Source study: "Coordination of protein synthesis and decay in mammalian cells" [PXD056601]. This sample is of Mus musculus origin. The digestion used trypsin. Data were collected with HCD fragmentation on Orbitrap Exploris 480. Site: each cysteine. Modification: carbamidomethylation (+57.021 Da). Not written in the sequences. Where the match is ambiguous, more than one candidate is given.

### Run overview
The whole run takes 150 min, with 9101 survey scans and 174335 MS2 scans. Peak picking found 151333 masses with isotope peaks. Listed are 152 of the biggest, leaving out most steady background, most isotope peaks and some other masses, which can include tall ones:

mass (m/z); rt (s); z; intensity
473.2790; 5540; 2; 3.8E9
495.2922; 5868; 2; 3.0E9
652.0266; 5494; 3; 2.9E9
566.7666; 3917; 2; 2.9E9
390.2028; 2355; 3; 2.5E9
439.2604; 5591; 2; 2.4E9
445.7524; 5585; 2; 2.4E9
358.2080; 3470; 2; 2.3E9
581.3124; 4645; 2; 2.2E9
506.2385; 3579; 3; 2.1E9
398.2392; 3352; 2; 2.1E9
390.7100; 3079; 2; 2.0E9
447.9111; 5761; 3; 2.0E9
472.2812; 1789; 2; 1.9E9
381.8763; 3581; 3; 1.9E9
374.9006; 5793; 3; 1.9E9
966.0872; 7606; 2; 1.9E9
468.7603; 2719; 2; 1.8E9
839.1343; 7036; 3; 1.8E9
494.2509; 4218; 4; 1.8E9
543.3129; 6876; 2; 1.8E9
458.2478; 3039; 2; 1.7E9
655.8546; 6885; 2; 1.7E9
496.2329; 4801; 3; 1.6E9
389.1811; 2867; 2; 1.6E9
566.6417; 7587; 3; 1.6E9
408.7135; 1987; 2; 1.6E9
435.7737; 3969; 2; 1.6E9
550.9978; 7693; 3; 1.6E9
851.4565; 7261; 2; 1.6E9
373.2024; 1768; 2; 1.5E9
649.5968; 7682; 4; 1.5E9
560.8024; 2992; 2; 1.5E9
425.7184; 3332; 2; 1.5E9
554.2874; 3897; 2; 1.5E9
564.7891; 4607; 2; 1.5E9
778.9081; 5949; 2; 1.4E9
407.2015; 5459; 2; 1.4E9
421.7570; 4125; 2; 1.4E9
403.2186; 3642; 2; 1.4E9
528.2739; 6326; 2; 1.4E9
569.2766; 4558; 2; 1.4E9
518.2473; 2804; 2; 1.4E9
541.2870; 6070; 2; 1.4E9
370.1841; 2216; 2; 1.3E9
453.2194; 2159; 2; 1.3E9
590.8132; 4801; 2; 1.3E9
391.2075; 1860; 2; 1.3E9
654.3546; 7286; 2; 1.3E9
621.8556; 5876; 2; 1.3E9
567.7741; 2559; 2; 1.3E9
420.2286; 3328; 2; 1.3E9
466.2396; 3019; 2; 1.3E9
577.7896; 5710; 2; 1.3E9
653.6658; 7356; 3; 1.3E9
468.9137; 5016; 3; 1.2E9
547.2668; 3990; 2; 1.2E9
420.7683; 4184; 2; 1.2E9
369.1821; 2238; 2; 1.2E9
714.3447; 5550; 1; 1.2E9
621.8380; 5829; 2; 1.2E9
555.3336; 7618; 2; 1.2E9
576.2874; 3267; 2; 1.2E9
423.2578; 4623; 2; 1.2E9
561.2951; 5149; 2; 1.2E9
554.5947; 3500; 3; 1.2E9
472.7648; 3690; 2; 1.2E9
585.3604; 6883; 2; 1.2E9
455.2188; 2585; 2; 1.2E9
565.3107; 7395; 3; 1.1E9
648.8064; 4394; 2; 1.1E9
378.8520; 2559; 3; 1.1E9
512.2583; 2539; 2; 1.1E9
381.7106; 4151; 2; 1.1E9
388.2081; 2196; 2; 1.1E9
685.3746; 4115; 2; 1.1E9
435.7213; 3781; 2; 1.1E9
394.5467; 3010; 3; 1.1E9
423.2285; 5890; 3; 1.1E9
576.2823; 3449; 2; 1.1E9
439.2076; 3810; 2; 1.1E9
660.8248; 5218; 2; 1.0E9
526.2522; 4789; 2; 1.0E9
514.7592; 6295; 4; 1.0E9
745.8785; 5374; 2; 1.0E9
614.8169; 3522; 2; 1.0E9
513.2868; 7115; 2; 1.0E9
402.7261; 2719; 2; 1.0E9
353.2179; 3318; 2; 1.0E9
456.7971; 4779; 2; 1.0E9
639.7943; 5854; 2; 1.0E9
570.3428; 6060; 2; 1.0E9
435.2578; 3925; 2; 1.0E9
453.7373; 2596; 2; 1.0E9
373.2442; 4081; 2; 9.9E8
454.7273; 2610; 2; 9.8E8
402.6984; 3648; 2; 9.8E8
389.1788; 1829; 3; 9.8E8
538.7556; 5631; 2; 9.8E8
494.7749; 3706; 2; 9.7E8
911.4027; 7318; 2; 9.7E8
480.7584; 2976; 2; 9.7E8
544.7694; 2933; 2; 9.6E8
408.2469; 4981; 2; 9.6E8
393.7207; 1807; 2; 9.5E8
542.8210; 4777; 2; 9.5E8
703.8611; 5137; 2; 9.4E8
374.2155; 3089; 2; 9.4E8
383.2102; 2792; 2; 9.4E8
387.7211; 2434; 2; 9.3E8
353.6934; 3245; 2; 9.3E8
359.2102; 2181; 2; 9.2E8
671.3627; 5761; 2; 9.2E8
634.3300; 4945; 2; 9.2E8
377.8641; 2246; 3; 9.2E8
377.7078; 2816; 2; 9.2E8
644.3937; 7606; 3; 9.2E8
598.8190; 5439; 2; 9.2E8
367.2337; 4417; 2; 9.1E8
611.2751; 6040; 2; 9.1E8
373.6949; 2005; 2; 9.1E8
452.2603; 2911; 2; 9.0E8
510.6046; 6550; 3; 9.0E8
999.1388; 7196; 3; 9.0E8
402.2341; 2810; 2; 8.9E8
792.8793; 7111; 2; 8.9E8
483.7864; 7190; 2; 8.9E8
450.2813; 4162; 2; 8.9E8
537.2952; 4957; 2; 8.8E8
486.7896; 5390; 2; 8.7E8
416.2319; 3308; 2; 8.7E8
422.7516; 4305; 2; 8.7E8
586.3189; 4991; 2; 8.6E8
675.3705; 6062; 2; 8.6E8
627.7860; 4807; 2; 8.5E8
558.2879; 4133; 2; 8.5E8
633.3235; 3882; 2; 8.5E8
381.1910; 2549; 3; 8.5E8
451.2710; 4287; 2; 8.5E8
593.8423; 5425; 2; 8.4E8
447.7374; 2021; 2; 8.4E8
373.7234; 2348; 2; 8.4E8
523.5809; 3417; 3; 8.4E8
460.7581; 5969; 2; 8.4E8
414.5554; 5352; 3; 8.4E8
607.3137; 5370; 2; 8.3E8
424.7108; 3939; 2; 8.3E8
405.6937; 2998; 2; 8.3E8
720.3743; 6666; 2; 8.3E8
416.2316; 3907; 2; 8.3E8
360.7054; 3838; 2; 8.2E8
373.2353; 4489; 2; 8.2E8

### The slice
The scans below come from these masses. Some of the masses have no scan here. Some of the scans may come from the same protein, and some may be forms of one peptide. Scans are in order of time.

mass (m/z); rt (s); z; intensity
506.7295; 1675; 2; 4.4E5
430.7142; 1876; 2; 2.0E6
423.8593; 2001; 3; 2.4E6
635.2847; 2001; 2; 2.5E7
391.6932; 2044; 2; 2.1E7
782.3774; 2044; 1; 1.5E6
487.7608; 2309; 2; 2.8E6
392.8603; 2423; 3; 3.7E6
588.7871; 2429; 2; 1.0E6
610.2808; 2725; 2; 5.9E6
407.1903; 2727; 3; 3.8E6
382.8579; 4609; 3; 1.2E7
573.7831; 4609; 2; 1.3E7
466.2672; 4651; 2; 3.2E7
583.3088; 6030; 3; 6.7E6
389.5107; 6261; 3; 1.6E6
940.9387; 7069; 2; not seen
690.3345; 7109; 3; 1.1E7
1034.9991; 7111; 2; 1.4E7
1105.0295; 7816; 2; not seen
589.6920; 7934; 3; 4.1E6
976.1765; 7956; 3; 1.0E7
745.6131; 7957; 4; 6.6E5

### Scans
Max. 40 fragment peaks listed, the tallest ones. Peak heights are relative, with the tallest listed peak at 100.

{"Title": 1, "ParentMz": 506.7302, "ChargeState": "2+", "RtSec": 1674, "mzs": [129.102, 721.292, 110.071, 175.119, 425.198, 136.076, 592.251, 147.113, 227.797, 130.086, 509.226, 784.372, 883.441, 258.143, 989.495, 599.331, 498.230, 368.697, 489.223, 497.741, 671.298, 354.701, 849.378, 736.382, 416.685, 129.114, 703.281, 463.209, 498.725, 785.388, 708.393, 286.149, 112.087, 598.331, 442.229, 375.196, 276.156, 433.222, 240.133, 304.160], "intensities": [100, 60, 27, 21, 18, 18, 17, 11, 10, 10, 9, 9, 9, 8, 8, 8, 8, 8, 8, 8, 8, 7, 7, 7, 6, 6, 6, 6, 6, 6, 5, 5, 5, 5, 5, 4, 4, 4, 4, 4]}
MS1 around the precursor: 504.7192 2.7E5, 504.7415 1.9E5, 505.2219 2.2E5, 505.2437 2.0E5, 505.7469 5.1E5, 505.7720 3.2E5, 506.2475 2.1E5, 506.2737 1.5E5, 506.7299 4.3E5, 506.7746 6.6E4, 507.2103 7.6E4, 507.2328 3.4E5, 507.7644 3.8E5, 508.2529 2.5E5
Assignments:
175.119	y1 +R
463.209	y3 +CQ
592.251	y4 +E
721.292	y5 +E
849.378	y6 +K
425.198	y6++
286.149	y2-NH3
703.281	y5-H2O
416.685	y6-NH3++
112.087	Imm-R-NH3
129.114	Imm-R
136.076	Imm-Y
Candidate sequences:
- YKEECQR 0.99
Source protein: Transcription initiation factor TFIID subunit 1 (Taf1, Q80UV9)

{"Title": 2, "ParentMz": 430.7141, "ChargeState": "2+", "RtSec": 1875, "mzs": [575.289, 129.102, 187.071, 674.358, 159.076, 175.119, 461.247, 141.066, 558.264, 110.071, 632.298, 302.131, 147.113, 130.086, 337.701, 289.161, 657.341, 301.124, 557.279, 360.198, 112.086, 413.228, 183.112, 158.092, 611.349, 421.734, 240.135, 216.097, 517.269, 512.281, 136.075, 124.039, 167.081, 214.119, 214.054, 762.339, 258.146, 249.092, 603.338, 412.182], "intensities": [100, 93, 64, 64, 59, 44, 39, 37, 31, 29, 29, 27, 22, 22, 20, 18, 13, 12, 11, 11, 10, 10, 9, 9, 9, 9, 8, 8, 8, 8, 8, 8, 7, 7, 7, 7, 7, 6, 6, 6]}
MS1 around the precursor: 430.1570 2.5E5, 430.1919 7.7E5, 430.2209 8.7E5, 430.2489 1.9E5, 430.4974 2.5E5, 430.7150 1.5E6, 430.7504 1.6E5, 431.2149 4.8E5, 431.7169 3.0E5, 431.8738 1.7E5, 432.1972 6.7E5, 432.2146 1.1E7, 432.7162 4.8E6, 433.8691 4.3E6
Assignments:
175.119	y1 +R
360.198	y3 +NA
461.247	y4 +T
575.289	y5 +N
674.358	y6 +V
187.071	b2 +GE
158.092	y1-NH3
557.279	y5-H2O
558.264	y5-NH3
159.076	a2
258.146	a3
214.119	internal VN
216.097	internal NT
112.086	Imm-R-NH3
Candidate sequences:
- GEVNTNAR 0.99
Source protein: Galectin-8 (Lgals8, Q9JL15)

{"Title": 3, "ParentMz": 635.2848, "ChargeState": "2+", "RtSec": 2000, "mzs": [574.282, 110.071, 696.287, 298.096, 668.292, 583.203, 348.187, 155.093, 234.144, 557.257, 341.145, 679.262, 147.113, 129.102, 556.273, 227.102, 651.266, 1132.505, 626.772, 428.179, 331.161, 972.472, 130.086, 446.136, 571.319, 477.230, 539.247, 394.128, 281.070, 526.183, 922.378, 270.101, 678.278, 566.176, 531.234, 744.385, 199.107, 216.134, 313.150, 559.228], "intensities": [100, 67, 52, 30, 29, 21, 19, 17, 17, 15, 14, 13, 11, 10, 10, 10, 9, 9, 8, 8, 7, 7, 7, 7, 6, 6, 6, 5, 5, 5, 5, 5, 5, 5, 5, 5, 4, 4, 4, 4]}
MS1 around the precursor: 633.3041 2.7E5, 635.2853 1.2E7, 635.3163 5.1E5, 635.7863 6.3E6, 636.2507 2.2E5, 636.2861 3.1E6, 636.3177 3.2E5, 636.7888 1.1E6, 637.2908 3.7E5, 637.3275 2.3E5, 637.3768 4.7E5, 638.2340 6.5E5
Assignments:
147.113	y1 +K
234.144	y2 +S
348.187	y3 +N
477.230	y4 +E
574.282	y5 +P
744.385	y7 +GI
972.472	y9 +NN
1132.505	y10 +C
298.096	b2 +HC
526.183	b4 +NN
583.203	b5 +G
696.287	b6 +I
922.378	b8 +PE
129.102	y1-H2O
130.086	y1-NH3
216.134	y2-H2O
331.161	y3-NH3
556.273	y5-H2O
557.257	y5-NH3
394.128	b3-H2O
566.176	b5-NH3
678.278	b6-H2O
679.262	b6-NH3
270.101	a2
668.292	a6
626.772	parent-NH3++
199.107	internal PE-CO
227.102	internal PE
341.145	internal PEN
428.179	internal PENS
110.071	Imm-H
Candidate sequences:
- HCNNGIPENSK 0.99
Source protein: Protein Niban 2 (Niban2, Q8R1F1)

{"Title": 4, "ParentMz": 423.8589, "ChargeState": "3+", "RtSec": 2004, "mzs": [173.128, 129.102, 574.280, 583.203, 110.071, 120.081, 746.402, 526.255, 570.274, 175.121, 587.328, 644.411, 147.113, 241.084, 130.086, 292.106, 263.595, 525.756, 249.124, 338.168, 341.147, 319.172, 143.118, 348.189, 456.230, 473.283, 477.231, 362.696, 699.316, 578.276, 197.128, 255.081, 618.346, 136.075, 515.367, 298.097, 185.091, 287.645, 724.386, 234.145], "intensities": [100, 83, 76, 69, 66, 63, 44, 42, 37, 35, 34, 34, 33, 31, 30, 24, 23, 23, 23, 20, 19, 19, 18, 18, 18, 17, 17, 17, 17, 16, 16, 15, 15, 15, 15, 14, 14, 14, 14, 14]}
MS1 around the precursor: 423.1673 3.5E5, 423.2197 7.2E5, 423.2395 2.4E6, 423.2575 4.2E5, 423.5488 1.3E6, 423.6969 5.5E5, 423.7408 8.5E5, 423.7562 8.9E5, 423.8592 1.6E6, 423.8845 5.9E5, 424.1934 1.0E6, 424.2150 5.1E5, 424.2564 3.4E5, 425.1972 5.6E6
The same neutral mass as scan 3, at another charge and at about the same time. The peaks in common include that scan's b2, b5, y1, y2, y3, y4 and y5.
Assignments:
147.113	y1 +K
234.145	y2 +S
348.189	y3 +N
477.231	y4 +E
574.280	y5 +P
287.645	y5++
298.097	b2 +HC
263.595	b4++ +NN
583.203	b5 +G
292.106	b5++
129.102	y1-H2O
130.086	y1-NH3
255.081	b4-NH3++
341.147	internal PEN
110.071	Imm-H
Candidate sequences:
- HCNNGIPENSK 0.99
Source protein: Protein Niban 2 (Niban2, Q8R1F1)

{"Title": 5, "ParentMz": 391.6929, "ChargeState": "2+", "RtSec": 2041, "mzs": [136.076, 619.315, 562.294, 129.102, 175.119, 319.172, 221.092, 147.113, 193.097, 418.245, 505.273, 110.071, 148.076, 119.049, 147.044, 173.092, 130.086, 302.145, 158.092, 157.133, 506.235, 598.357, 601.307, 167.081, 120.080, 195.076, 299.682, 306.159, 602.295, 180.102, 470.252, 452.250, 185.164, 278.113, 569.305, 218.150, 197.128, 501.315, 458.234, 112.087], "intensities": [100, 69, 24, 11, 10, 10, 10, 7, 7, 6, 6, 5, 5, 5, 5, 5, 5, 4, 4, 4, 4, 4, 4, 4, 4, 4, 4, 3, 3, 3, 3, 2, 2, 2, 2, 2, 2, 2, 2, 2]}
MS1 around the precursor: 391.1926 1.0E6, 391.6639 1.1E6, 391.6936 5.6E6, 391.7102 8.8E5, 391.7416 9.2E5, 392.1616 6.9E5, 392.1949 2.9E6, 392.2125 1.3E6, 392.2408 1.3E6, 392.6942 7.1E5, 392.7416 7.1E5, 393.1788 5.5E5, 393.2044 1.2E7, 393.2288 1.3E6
Assignments:
175.119	y1 +R
319.172	y3 +GS
418.245	y4 +V
505.273	y5 +S
562.294	y6 +G
619.315	y7 +G
221.092	b2 +YG
278.113	b3 +G
158.092	y1-NH3
302.145	y3-NH3
601.307	y7-H2O
602.295	y7-NH3
193.097	a2
112.087	Imm-R-NH3
136.076	Imm-Y
Candidate sequences:
- YGGSVGSR 0.99
Source protein: UBX domain-containing protein 1 (Ubxn1, Q922Y1)

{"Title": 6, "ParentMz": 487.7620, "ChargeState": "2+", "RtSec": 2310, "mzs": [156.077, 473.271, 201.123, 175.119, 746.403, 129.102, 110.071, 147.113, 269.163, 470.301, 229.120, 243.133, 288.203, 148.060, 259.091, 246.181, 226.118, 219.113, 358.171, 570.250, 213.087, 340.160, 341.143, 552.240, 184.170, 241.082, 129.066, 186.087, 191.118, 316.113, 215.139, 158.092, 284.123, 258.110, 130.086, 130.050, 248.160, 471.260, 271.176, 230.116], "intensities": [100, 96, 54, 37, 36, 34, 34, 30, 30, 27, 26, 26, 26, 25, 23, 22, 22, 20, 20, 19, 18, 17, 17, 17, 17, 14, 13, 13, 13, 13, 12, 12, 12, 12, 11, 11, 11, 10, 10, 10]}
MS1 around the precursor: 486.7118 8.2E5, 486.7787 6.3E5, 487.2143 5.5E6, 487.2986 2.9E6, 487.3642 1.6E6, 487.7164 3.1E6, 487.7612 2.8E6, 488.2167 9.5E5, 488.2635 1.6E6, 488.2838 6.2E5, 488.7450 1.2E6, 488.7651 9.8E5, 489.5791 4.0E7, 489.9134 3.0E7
Assignments:
147.113	y1 +K
248.160	y2 +T
473.271	y4 +PQ
746.403	y7 +SSV
229.120	b2 +VE
129.102	y1-H2O
130.086	y1-NH3
201.123	a2
Candidate sequences:
- VESSVPQTK 0.99
Source protein: Myeloid differentiation primary response protein MyD88 (Myd88, P22366)

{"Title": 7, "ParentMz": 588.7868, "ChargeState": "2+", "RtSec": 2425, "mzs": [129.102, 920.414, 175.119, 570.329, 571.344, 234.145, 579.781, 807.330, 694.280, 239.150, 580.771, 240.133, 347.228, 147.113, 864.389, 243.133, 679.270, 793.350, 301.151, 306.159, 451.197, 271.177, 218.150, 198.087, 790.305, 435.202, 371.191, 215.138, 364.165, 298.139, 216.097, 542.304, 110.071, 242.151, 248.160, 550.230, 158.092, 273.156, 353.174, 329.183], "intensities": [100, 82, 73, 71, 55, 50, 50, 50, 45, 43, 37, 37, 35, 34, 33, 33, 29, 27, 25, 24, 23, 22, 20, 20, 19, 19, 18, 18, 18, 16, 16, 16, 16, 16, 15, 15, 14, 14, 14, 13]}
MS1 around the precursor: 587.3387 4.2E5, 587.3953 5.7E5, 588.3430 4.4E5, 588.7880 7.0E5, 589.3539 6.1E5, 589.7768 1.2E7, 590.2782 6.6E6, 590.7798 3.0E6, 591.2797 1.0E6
Assignments:
175.119	y1 +R
306.159	y2 +M
435.202	y3 +E
550.230	y4 +D
679.270	y5 +E
807.330	y6 +Q
920.414	y7 +L
158.092	y1-NH3
790.305	y6-NH3
239.150	b2-H2O
240.133	b2-NH3
579.781	parent-H2O++
371.191	internal LQE
Candidate sequences:
- QKLQEDEMR 0.99
Source protein: UBX domain-containing protein 1 (Ubxn1, Q922Y1)
Probably co-isolated: QSVAVNESCGK [z=2] - y1 147.113, b2 216.097, y3 364.165, y4 451.197, y6 694.280, y7 793.350, y8 864.389

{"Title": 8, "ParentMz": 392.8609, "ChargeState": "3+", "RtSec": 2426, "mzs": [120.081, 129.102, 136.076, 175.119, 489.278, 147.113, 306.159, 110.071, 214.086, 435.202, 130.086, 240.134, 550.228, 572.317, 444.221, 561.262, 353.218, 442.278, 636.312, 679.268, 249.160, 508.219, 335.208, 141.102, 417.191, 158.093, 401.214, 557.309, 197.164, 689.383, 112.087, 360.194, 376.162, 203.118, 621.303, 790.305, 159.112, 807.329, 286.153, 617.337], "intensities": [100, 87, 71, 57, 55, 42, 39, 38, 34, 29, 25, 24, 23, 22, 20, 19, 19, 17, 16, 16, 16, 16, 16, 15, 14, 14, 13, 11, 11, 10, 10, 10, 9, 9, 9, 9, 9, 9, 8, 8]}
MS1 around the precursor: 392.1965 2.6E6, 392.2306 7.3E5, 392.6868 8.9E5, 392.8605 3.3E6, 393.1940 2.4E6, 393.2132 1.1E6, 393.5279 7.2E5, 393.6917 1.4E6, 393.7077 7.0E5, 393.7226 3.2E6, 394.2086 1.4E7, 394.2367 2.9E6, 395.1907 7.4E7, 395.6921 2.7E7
Same neutral mass as scan 7, in a different charge state and at about the same time. Shared peaks include scan 7's y1, y2, y3, y4, y5 and y6.
Assignments:
175.119	y1 +R
306.159	y2 +M
435.202	y3 +E
550.228	y4 +D
679.268	y5 +E
807.329	y6 +Q
158.093	y1-NH3
417.191	y3-H2O
790.305	y6-NH3
240.134	b2-NH3
120.081	b2-H2O++
353.218	b3-NH3
112.087	Imm-R-NH3
Candidate sequences:
- QKLQEDEMR 0.99
Source protein: UBX domain-containing protein 1 (Ubxn1, Q922Y1)

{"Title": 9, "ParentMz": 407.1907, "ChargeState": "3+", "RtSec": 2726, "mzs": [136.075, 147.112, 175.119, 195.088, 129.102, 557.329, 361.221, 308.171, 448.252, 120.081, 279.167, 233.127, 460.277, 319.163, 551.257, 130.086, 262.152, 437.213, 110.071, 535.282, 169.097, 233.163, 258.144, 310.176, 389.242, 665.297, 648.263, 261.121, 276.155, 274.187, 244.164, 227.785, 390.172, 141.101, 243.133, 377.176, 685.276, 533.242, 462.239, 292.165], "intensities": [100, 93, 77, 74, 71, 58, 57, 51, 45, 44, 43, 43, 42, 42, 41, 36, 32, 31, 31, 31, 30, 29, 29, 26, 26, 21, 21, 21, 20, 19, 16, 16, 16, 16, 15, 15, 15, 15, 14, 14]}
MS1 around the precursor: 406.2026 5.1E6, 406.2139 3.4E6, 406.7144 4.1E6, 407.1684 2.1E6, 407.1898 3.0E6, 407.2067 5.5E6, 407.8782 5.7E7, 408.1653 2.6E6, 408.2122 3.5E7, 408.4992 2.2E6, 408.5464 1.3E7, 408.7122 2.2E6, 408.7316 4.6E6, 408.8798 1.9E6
Assignments:
175.119	y1 +R
274.187	y2 +V
361.221	y3 +S
448.252	y4 +S
535.282	y5 +S
292.165	b2 +KY
685.276	b5 +DYD
136.075	Imm-Y
Candidate sequences:
- KYDYDSSSVR 0.99
Source protein: Protein Niban 2 (Niban2, Q8R1F1)
Probably co-isolated: GHLENNPALEK [z=3] - y1 147.112, b2 195.088, y2 276.155, b3 308.171, y3 389.242, b4 437.213, y4 460.277, b5 551.257, y5 557.329, b6 665.297

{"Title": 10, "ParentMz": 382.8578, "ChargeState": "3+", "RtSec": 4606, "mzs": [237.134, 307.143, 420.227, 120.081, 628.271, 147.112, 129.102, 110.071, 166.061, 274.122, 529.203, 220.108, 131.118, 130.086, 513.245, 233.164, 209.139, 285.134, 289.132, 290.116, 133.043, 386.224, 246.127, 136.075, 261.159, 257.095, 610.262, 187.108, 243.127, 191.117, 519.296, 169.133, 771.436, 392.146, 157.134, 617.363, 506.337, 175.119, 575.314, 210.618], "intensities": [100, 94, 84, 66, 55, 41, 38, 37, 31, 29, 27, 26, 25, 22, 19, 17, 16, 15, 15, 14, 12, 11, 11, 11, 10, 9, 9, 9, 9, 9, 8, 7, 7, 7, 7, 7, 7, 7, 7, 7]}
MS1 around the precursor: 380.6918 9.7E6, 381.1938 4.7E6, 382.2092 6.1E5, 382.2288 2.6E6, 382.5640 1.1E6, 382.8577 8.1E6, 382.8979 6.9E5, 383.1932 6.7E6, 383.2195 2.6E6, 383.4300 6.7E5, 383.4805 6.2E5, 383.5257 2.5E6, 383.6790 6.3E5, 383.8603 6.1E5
Assignments:
147.112	y1 +K
307.143	y2 +C
420.227	y3 +L
210.618	y3++
519.296	y4 +V
237.134	b2 +VH
513.245	b4 +FE
628.271	b5 +D
129.102	y1-H2O
130.086	y1-NH3
289.132	y2-H2O
290.116	y2-NH3
610.262	b5-H2O
209.139	a2
246.127	internal LC-CO
274.122	internal LC
285.134	internal HF
392.146	internal FED
529.203	internal HFED
110.071	Imm-H
120.081	Imm-F
133.043	Imm-C(cam)
Candidate sequences:
- VHFEDVLCK 0.99
Source protein: Protein Niban 2 (Niban2, Q8R1F1)

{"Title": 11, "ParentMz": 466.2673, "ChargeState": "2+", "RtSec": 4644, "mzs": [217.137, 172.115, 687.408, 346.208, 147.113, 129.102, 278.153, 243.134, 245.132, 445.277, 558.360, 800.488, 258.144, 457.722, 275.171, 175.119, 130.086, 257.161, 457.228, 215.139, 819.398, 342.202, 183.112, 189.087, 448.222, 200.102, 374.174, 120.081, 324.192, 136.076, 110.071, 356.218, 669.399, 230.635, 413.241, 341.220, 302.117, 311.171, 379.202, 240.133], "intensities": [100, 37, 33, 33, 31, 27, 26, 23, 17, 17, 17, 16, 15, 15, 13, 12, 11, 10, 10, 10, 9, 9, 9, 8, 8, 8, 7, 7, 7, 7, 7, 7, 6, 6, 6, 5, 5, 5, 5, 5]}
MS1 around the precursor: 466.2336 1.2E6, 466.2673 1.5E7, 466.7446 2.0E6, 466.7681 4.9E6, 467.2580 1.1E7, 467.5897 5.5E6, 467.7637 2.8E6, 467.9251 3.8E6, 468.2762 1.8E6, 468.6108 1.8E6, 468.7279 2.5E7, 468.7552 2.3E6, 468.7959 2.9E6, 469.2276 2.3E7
Assignments:
147.113	y1 +K
275.171	y2 +Q
346.208	y3 +A
445.277	y4 +V
558.360	y5 +L
687.408	y6 +E
800.488	y7 +L
245.132	b2 +ML
374.174	b3 +E
129.102	y1-H2O
130.086	y1-NH3
257.161	y2-H2O
258.144	y2-NH3
669.399	y6-H2O
217.137	a2
200.102	internal AQ
215.139	internal LE-CO
243.134	internal LE
324.192	internal ELV-H2O
342.202	internal ELV
356.218	internal LEL
413.241	internal ELVA
Candidate sequences:
- MLELVAQK 0.99
Source protein: UBX domain-containing protein 1 (Ubxn1, Q922Y1)

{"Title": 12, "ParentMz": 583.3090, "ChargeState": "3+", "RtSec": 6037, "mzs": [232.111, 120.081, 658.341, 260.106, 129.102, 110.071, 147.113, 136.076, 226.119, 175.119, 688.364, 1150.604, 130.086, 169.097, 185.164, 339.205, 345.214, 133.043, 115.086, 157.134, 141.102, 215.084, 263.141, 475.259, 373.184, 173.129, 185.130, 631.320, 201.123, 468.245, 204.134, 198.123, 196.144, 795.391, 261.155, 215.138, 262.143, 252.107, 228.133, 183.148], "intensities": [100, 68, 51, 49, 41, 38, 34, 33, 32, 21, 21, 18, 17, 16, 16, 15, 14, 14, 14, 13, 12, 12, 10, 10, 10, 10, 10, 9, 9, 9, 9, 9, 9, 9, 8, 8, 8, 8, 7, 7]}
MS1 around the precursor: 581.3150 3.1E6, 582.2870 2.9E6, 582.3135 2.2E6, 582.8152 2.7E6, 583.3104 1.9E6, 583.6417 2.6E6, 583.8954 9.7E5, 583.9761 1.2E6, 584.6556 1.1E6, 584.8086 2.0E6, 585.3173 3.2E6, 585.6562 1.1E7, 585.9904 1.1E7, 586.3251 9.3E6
Assignments:
147.113	y1 +K
262.143	y2 +D
658.341	y6
795.391	y7 +H
1150.604	y10 +LEL
688.364	y12++ +PQ
260.106	b2 +CV
373.184	b3 +L
129.102	y1-H2O
130.086	y1-NH3
631.320	y11-NH3++
133.043	a1
232.111	a2
198.123	internal PQ-CO
226.119	internal PQ
339.205	internal LPQ
468.245	internal PQLE
110.071	Imm-H
Candidate sequences:
- CVLPQLELHPGLEDK 0.99
Source protein: E3 ubiquitin-protein ligase TRIM56 (Trim56, Q80VI1)

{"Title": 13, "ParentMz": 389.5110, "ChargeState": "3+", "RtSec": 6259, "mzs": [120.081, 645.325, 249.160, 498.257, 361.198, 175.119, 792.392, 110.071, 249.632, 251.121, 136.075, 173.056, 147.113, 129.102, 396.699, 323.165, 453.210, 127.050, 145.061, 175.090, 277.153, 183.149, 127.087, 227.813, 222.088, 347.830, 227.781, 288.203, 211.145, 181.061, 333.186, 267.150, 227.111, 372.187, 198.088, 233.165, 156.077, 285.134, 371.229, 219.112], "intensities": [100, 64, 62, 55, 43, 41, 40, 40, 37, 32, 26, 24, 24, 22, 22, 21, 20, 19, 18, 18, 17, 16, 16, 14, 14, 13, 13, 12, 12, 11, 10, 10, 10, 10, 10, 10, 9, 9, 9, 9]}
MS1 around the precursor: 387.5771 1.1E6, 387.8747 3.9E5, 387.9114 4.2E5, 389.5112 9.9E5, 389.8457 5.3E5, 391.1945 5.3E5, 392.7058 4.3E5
Assignments:
175.119	y1 +R
361.198	y2 +W
498.257	y3 +H
249.632	y3++
645.325	y4 +F
323.165	y4++
792.392	y5 +F
396.699	y5++
173.056	b2 +DG
145.061	a2
285.134	internal FH
110.071	Imm-H
120.081	Imm-F
Candidate sequences:
- DGAMFFHWR 0.99
Source protein: DNA methyltransferase 1-associated protein 1 (Dmap1, Q9JI44)

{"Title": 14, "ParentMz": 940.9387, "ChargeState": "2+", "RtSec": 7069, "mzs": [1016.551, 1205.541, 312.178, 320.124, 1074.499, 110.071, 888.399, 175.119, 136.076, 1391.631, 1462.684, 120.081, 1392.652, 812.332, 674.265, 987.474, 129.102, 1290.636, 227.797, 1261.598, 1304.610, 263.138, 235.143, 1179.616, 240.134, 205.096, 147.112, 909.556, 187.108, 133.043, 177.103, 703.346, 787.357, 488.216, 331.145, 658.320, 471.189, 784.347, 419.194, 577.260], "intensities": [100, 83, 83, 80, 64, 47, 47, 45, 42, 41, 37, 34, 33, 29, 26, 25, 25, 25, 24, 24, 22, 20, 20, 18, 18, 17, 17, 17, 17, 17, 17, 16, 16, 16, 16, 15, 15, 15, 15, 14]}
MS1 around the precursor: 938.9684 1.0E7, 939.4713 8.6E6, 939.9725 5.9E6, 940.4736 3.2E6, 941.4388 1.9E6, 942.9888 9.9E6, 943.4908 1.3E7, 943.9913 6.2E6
Assignments:
175.119	y1 +R
312.178	y2 +H
674.265	y5 +SCD
787.357	y6 +L
888.399	y7 +T
987.474	y8 +V
1074.499	y9 +S
1205.541	y10 +M
1304.610	y11 +V
1391.631	y12 +S
1462.684	y13 +A
205.096	b2 +GF
320.124	b3 +D
419.194	b4 +V
577.260	b6 +AS
658.320	b7-H2O
177.103	a2
187.108	internal SV
110.071	Imm-H
120.081	Imm-F
133.043	Imm-C(cam)
Candidate sequences:
- GFDVASVMSVTLSCDHR 0.99
Source protein: Dihydrolipoyllysine-residue acetyltransferase component of pyruvate dehydrogenase complex, mitochondrial (Dlat, Q8BMF4)

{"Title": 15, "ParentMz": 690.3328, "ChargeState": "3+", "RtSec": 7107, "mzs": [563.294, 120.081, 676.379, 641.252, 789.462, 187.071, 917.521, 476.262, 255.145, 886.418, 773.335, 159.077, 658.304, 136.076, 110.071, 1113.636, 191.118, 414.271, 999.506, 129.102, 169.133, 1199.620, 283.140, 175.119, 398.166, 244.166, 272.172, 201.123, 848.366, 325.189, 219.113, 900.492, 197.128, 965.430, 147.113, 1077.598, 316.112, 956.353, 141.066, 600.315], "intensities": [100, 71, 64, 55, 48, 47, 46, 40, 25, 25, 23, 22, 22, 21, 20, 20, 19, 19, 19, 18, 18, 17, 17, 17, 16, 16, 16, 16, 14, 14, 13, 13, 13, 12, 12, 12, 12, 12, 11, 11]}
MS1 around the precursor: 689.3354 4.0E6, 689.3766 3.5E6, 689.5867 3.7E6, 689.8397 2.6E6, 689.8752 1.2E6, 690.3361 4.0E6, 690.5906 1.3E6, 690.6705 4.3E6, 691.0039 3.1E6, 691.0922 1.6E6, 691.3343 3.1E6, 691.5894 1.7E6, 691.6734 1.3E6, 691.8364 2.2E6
Assignments:
175.119	y1 +R
272.172	y2 +P
476.262	y4 +GF
563.294	y5 +S
676.379	y6 +L
789.462	y7 +L
917.521	y8 +Q
1113.636	y10 +PV
187.071	b2 +GE
316.112	b3 +E
956.353	b9
255.145	y2-NH3
900.492	y8-NH3
159.077	a2
169.133	internal PV-CO
197.128	internal PV
201.123	internal LS
283.140	internal PGQ
325.189	internal PVQ
398.166	internal PGQD
641.252	internal PGQDQD
120.081	Imm-F
Candidate sequences:
- GEEPGQDQDPVQLLSGFPR 0.99
Source protein: UBX domain-containing protein 1 (Ubxn1, Q922Y1)
Probably co-isolated: LDNNLDSVSLLIDHVCSR [z=3] - y5 658.304, y6 773.335, y7 886.418, y8 999.506, y10 1199.620

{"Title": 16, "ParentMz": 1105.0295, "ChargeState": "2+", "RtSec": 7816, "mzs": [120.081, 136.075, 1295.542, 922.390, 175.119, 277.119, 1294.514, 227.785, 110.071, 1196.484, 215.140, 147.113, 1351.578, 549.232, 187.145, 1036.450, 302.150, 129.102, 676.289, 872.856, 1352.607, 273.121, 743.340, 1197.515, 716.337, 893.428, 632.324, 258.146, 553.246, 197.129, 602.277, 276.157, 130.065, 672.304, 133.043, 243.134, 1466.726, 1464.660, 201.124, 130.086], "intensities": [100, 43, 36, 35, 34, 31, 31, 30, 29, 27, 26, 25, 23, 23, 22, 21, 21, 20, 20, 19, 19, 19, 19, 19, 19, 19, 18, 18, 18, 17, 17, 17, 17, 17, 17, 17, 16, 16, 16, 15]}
Assignments:
147.113	y1 +K
276.157	y2 +E
632.324	y5 +EQV
1466.726	y12
215.140	b2 +TI
743.340	b6
553.246	b9++ +NTF
1351.578	b11 +MD
676.289	b11++
1464.660	b12 +L
129.102	y1-H2O
130.086	y1-NH3
258.146	y2-H2O
197.129	b2-H2O
187.145	a2
243.134	internal IE
110.071	Imm-H
120.081	Imm-F
Candidate sequences:
- TIEDFHNTFMDLIEQVEK 0.90
Source protein: Ubiquitin thioesterase OTUB1 (Otub1, Q7TQI3)

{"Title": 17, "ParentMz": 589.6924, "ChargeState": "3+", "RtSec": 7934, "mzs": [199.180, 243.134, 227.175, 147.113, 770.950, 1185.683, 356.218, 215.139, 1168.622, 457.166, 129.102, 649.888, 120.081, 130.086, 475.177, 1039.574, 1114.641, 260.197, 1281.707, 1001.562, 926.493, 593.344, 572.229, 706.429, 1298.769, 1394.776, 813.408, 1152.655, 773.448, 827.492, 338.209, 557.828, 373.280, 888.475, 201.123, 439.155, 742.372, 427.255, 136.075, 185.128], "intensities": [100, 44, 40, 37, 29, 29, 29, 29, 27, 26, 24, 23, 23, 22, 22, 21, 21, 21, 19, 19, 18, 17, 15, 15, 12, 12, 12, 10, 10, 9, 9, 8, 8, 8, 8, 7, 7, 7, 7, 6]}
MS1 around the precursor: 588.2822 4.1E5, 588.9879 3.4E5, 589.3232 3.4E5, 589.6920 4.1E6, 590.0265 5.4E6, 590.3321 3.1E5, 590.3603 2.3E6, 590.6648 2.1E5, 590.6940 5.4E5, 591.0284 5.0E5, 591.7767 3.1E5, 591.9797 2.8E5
Assignments:
147.113	y1 +K
260.197	y2 +L
373.280	y3 +I
773.448	y6 +RED
888.475	y7 +D
1001.562	y8 +L
1114.641	y9 +L
557.828	y9++
1185.683	y10 +A
593.344	y10++
1298.769	y11 +L
649.888	y11++
706.429	y12++ +L
770.950	y13++ +E
827.492	y14++ +L
227.175	b2 +LL
356.218	b3 +E
1394.776	b12
129.102	y1-H2O
130.086	y1-NH3
338.209	b3-H2O
199.180	a2
185.128	internal LA
215.139	internal LE-CO
243.134	internal LE
427.255	internal ELLA
Candidate sequences:
- LLELLALLDREDILK 0.99
Source protein: Myeloid differentiation primary response protein MyD88 (Myd88, P22366)

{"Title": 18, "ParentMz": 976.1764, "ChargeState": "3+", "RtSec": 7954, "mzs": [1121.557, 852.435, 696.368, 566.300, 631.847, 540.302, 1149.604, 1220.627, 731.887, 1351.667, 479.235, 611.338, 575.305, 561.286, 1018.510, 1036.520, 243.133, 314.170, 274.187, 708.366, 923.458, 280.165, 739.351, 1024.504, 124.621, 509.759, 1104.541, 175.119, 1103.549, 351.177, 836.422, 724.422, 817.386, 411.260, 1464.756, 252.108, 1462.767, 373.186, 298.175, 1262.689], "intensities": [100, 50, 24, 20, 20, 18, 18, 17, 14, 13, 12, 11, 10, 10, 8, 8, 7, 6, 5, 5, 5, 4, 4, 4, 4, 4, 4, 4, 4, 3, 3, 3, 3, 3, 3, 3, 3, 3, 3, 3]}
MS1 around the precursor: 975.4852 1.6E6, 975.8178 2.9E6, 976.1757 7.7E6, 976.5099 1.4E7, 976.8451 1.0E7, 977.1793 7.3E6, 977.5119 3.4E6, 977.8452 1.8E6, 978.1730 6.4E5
Assignments:
175.119	y1 +R
274.187	y2 +V
708.366	y6
836.422	y7 +Q
923.458	y8 +S
1024.504	y9 +T
1121.557	y10 +P
561.286	y10++
1220.627	y11 +V
1351.667	y12 +M
1464.756	y13 +L
252.108	b2 +NH
351.177	b3 +V
479.235	b4 +Q
739.351	b6 +PY
852.435	b7 +I
1036.520	b9 +PS
1149.604	b10 +I
575.305	b10++
1262.689	b11 +L
631.847	b11++
696.368	b12++ +E
1462.767	b13 +A
731.887	b13++
1103.549	y10-H2O
1018.510	b9-H2O
509.759	b9-H2O++
566.300	b10-H2O++
243.133	internal LE
280.165	internal IPS-H2O
298.175	internal IPS
314.170	internal LEA
411.260	internal IPSI
540.302	internal PSILE
611.338	internal PSILEA
Candidate sequences:
- NHVQPYIPSILEALMVPTSQGFTEVR 0.99
Source protein: Protein Niban 2 (Niban2, Q8R1F1)

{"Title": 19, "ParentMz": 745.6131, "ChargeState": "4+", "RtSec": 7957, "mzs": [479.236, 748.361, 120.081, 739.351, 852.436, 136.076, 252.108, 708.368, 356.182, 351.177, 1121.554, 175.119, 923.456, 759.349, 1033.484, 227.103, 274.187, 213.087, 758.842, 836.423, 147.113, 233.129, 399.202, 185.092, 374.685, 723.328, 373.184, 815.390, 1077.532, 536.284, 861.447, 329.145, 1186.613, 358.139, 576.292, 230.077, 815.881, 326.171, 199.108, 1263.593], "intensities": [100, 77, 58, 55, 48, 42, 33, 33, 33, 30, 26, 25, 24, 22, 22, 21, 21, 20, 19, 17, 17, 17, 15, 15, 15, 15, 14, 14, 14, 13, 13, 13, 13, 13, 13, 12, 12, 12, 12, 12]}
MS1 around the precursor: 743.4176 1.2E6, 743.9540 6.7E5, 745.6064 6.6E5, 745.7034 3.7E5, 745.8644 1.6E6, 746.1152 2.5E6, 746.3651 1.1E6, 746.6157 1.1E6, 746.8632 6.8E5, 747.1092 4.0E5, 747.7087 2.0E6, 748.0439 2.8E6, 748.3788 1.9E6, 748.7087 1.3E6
Compared with scan 18, the neutral mass is about 52.92 Da heavier. Shared peaks include scan 18's b6, b7, y1, y2, y6, y7, y8 and y10.
Assignments:
175.119	y1 +R
274.187	y2 +V
708.368	y6
836.423	y7 +Q
923.456	y8 +S
1121.554	y10 +PT
252.108	b2 +NH
351.177	b3 +V
479.236	b4 +Q
576.292	b5 +P
739.351	b6 +Y
852.436	b7 +I
185.092	internal PS
199.108	internal PT
120.081	Imm-F
136.076	Imm-Y
Candidate sequences:
- NHVQPYIPSILEALMVPTSQGFTEVR with an iron(III) ion in place of three protons (+52.911 Da) (unlocalised) 0.90
Source protein: Protein Niban 2 (Niban2, Q8R1F1)

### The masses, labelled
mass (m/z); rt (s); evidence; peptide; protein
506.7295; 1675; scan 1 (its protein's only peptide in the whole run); YKEECQR; Taf1 (rests on one peptide)
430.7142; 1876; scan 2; GEVNTNAR; Lgals8
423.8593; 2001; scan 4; HCNNGIPENSK; Niban2
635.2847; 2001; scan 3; HCNNGIPENSK; Niban2
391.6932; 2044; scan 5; YGGSVGSR; Ubxn1
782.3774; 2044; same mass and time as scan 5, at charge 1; YGGSVGSR; Ubxn1
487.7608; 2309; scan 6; VESSVPQTK; Myd88
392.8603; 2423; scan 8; QKLQEDEMR; Ubxn1
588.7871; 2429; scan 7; QKLQEDEMR; Ubxn1
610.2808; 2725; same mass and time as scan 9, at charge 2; KYDYDSSSVR; Niban2
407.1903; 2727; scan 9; KYDYDSSSVR; Niban2
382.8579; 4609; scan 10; VHFEDVLCK; Niban2
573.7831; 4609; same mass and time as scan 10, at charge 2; VHFEDVLCK; Niban2
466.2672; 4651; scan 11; MLELVAQK; Ubxn1
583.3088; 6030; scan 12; CVLPQLELHPGLEDK; Trim56
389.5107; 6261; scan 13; DGAMFFHWR; Dmap1
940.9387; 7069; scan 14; GFDVASVMSVTLSCDHR; Dlat
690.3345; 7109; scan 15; GEEPGQDQDPVQLLSGFPR; Ubxn1
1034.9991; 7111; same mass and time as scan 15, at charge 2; GEEPGQDQDPVQLLSGFPR; Ubxn1
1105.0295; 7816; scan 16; TIEDFHNTFMDLIEQVEK; Otub1
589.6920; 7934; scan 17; LLELLALLDREDILK; Myd88
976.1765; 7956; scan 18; NHVQPYIPSILEALMVPTSQGFTEVR; Niban2
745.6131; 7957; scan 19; NHVQPYIPSILEALMVPTSQGFTEVR plus an iron(III) ion in place of three protons (+52.911 Da), site not determined; Niban2

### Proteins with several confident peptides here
- Scans 3, 4, 9, 10, 18 and 19: 4 peptides of Protein Niban 2 (Niban2, Q8R1F1). These scans cover residues 193-203, 285-293, 337-362 and 479-488 of its 749 residues.
- Scans 5, 7, 8, 11 and 15: 4 peptides of UBX domain-containing protein 1 (Ubxn1, Q922Y1). These scans cover residues 98-105, 136-144, 179-186 and 248-266 of its 297 residues.
- Scans 6 and 17: 2 peptides of Myeloid differentiation primary response protein MyD88 (Myd88, P22366). These scans cover residues 89-103 and 134-142 of its 296 residues.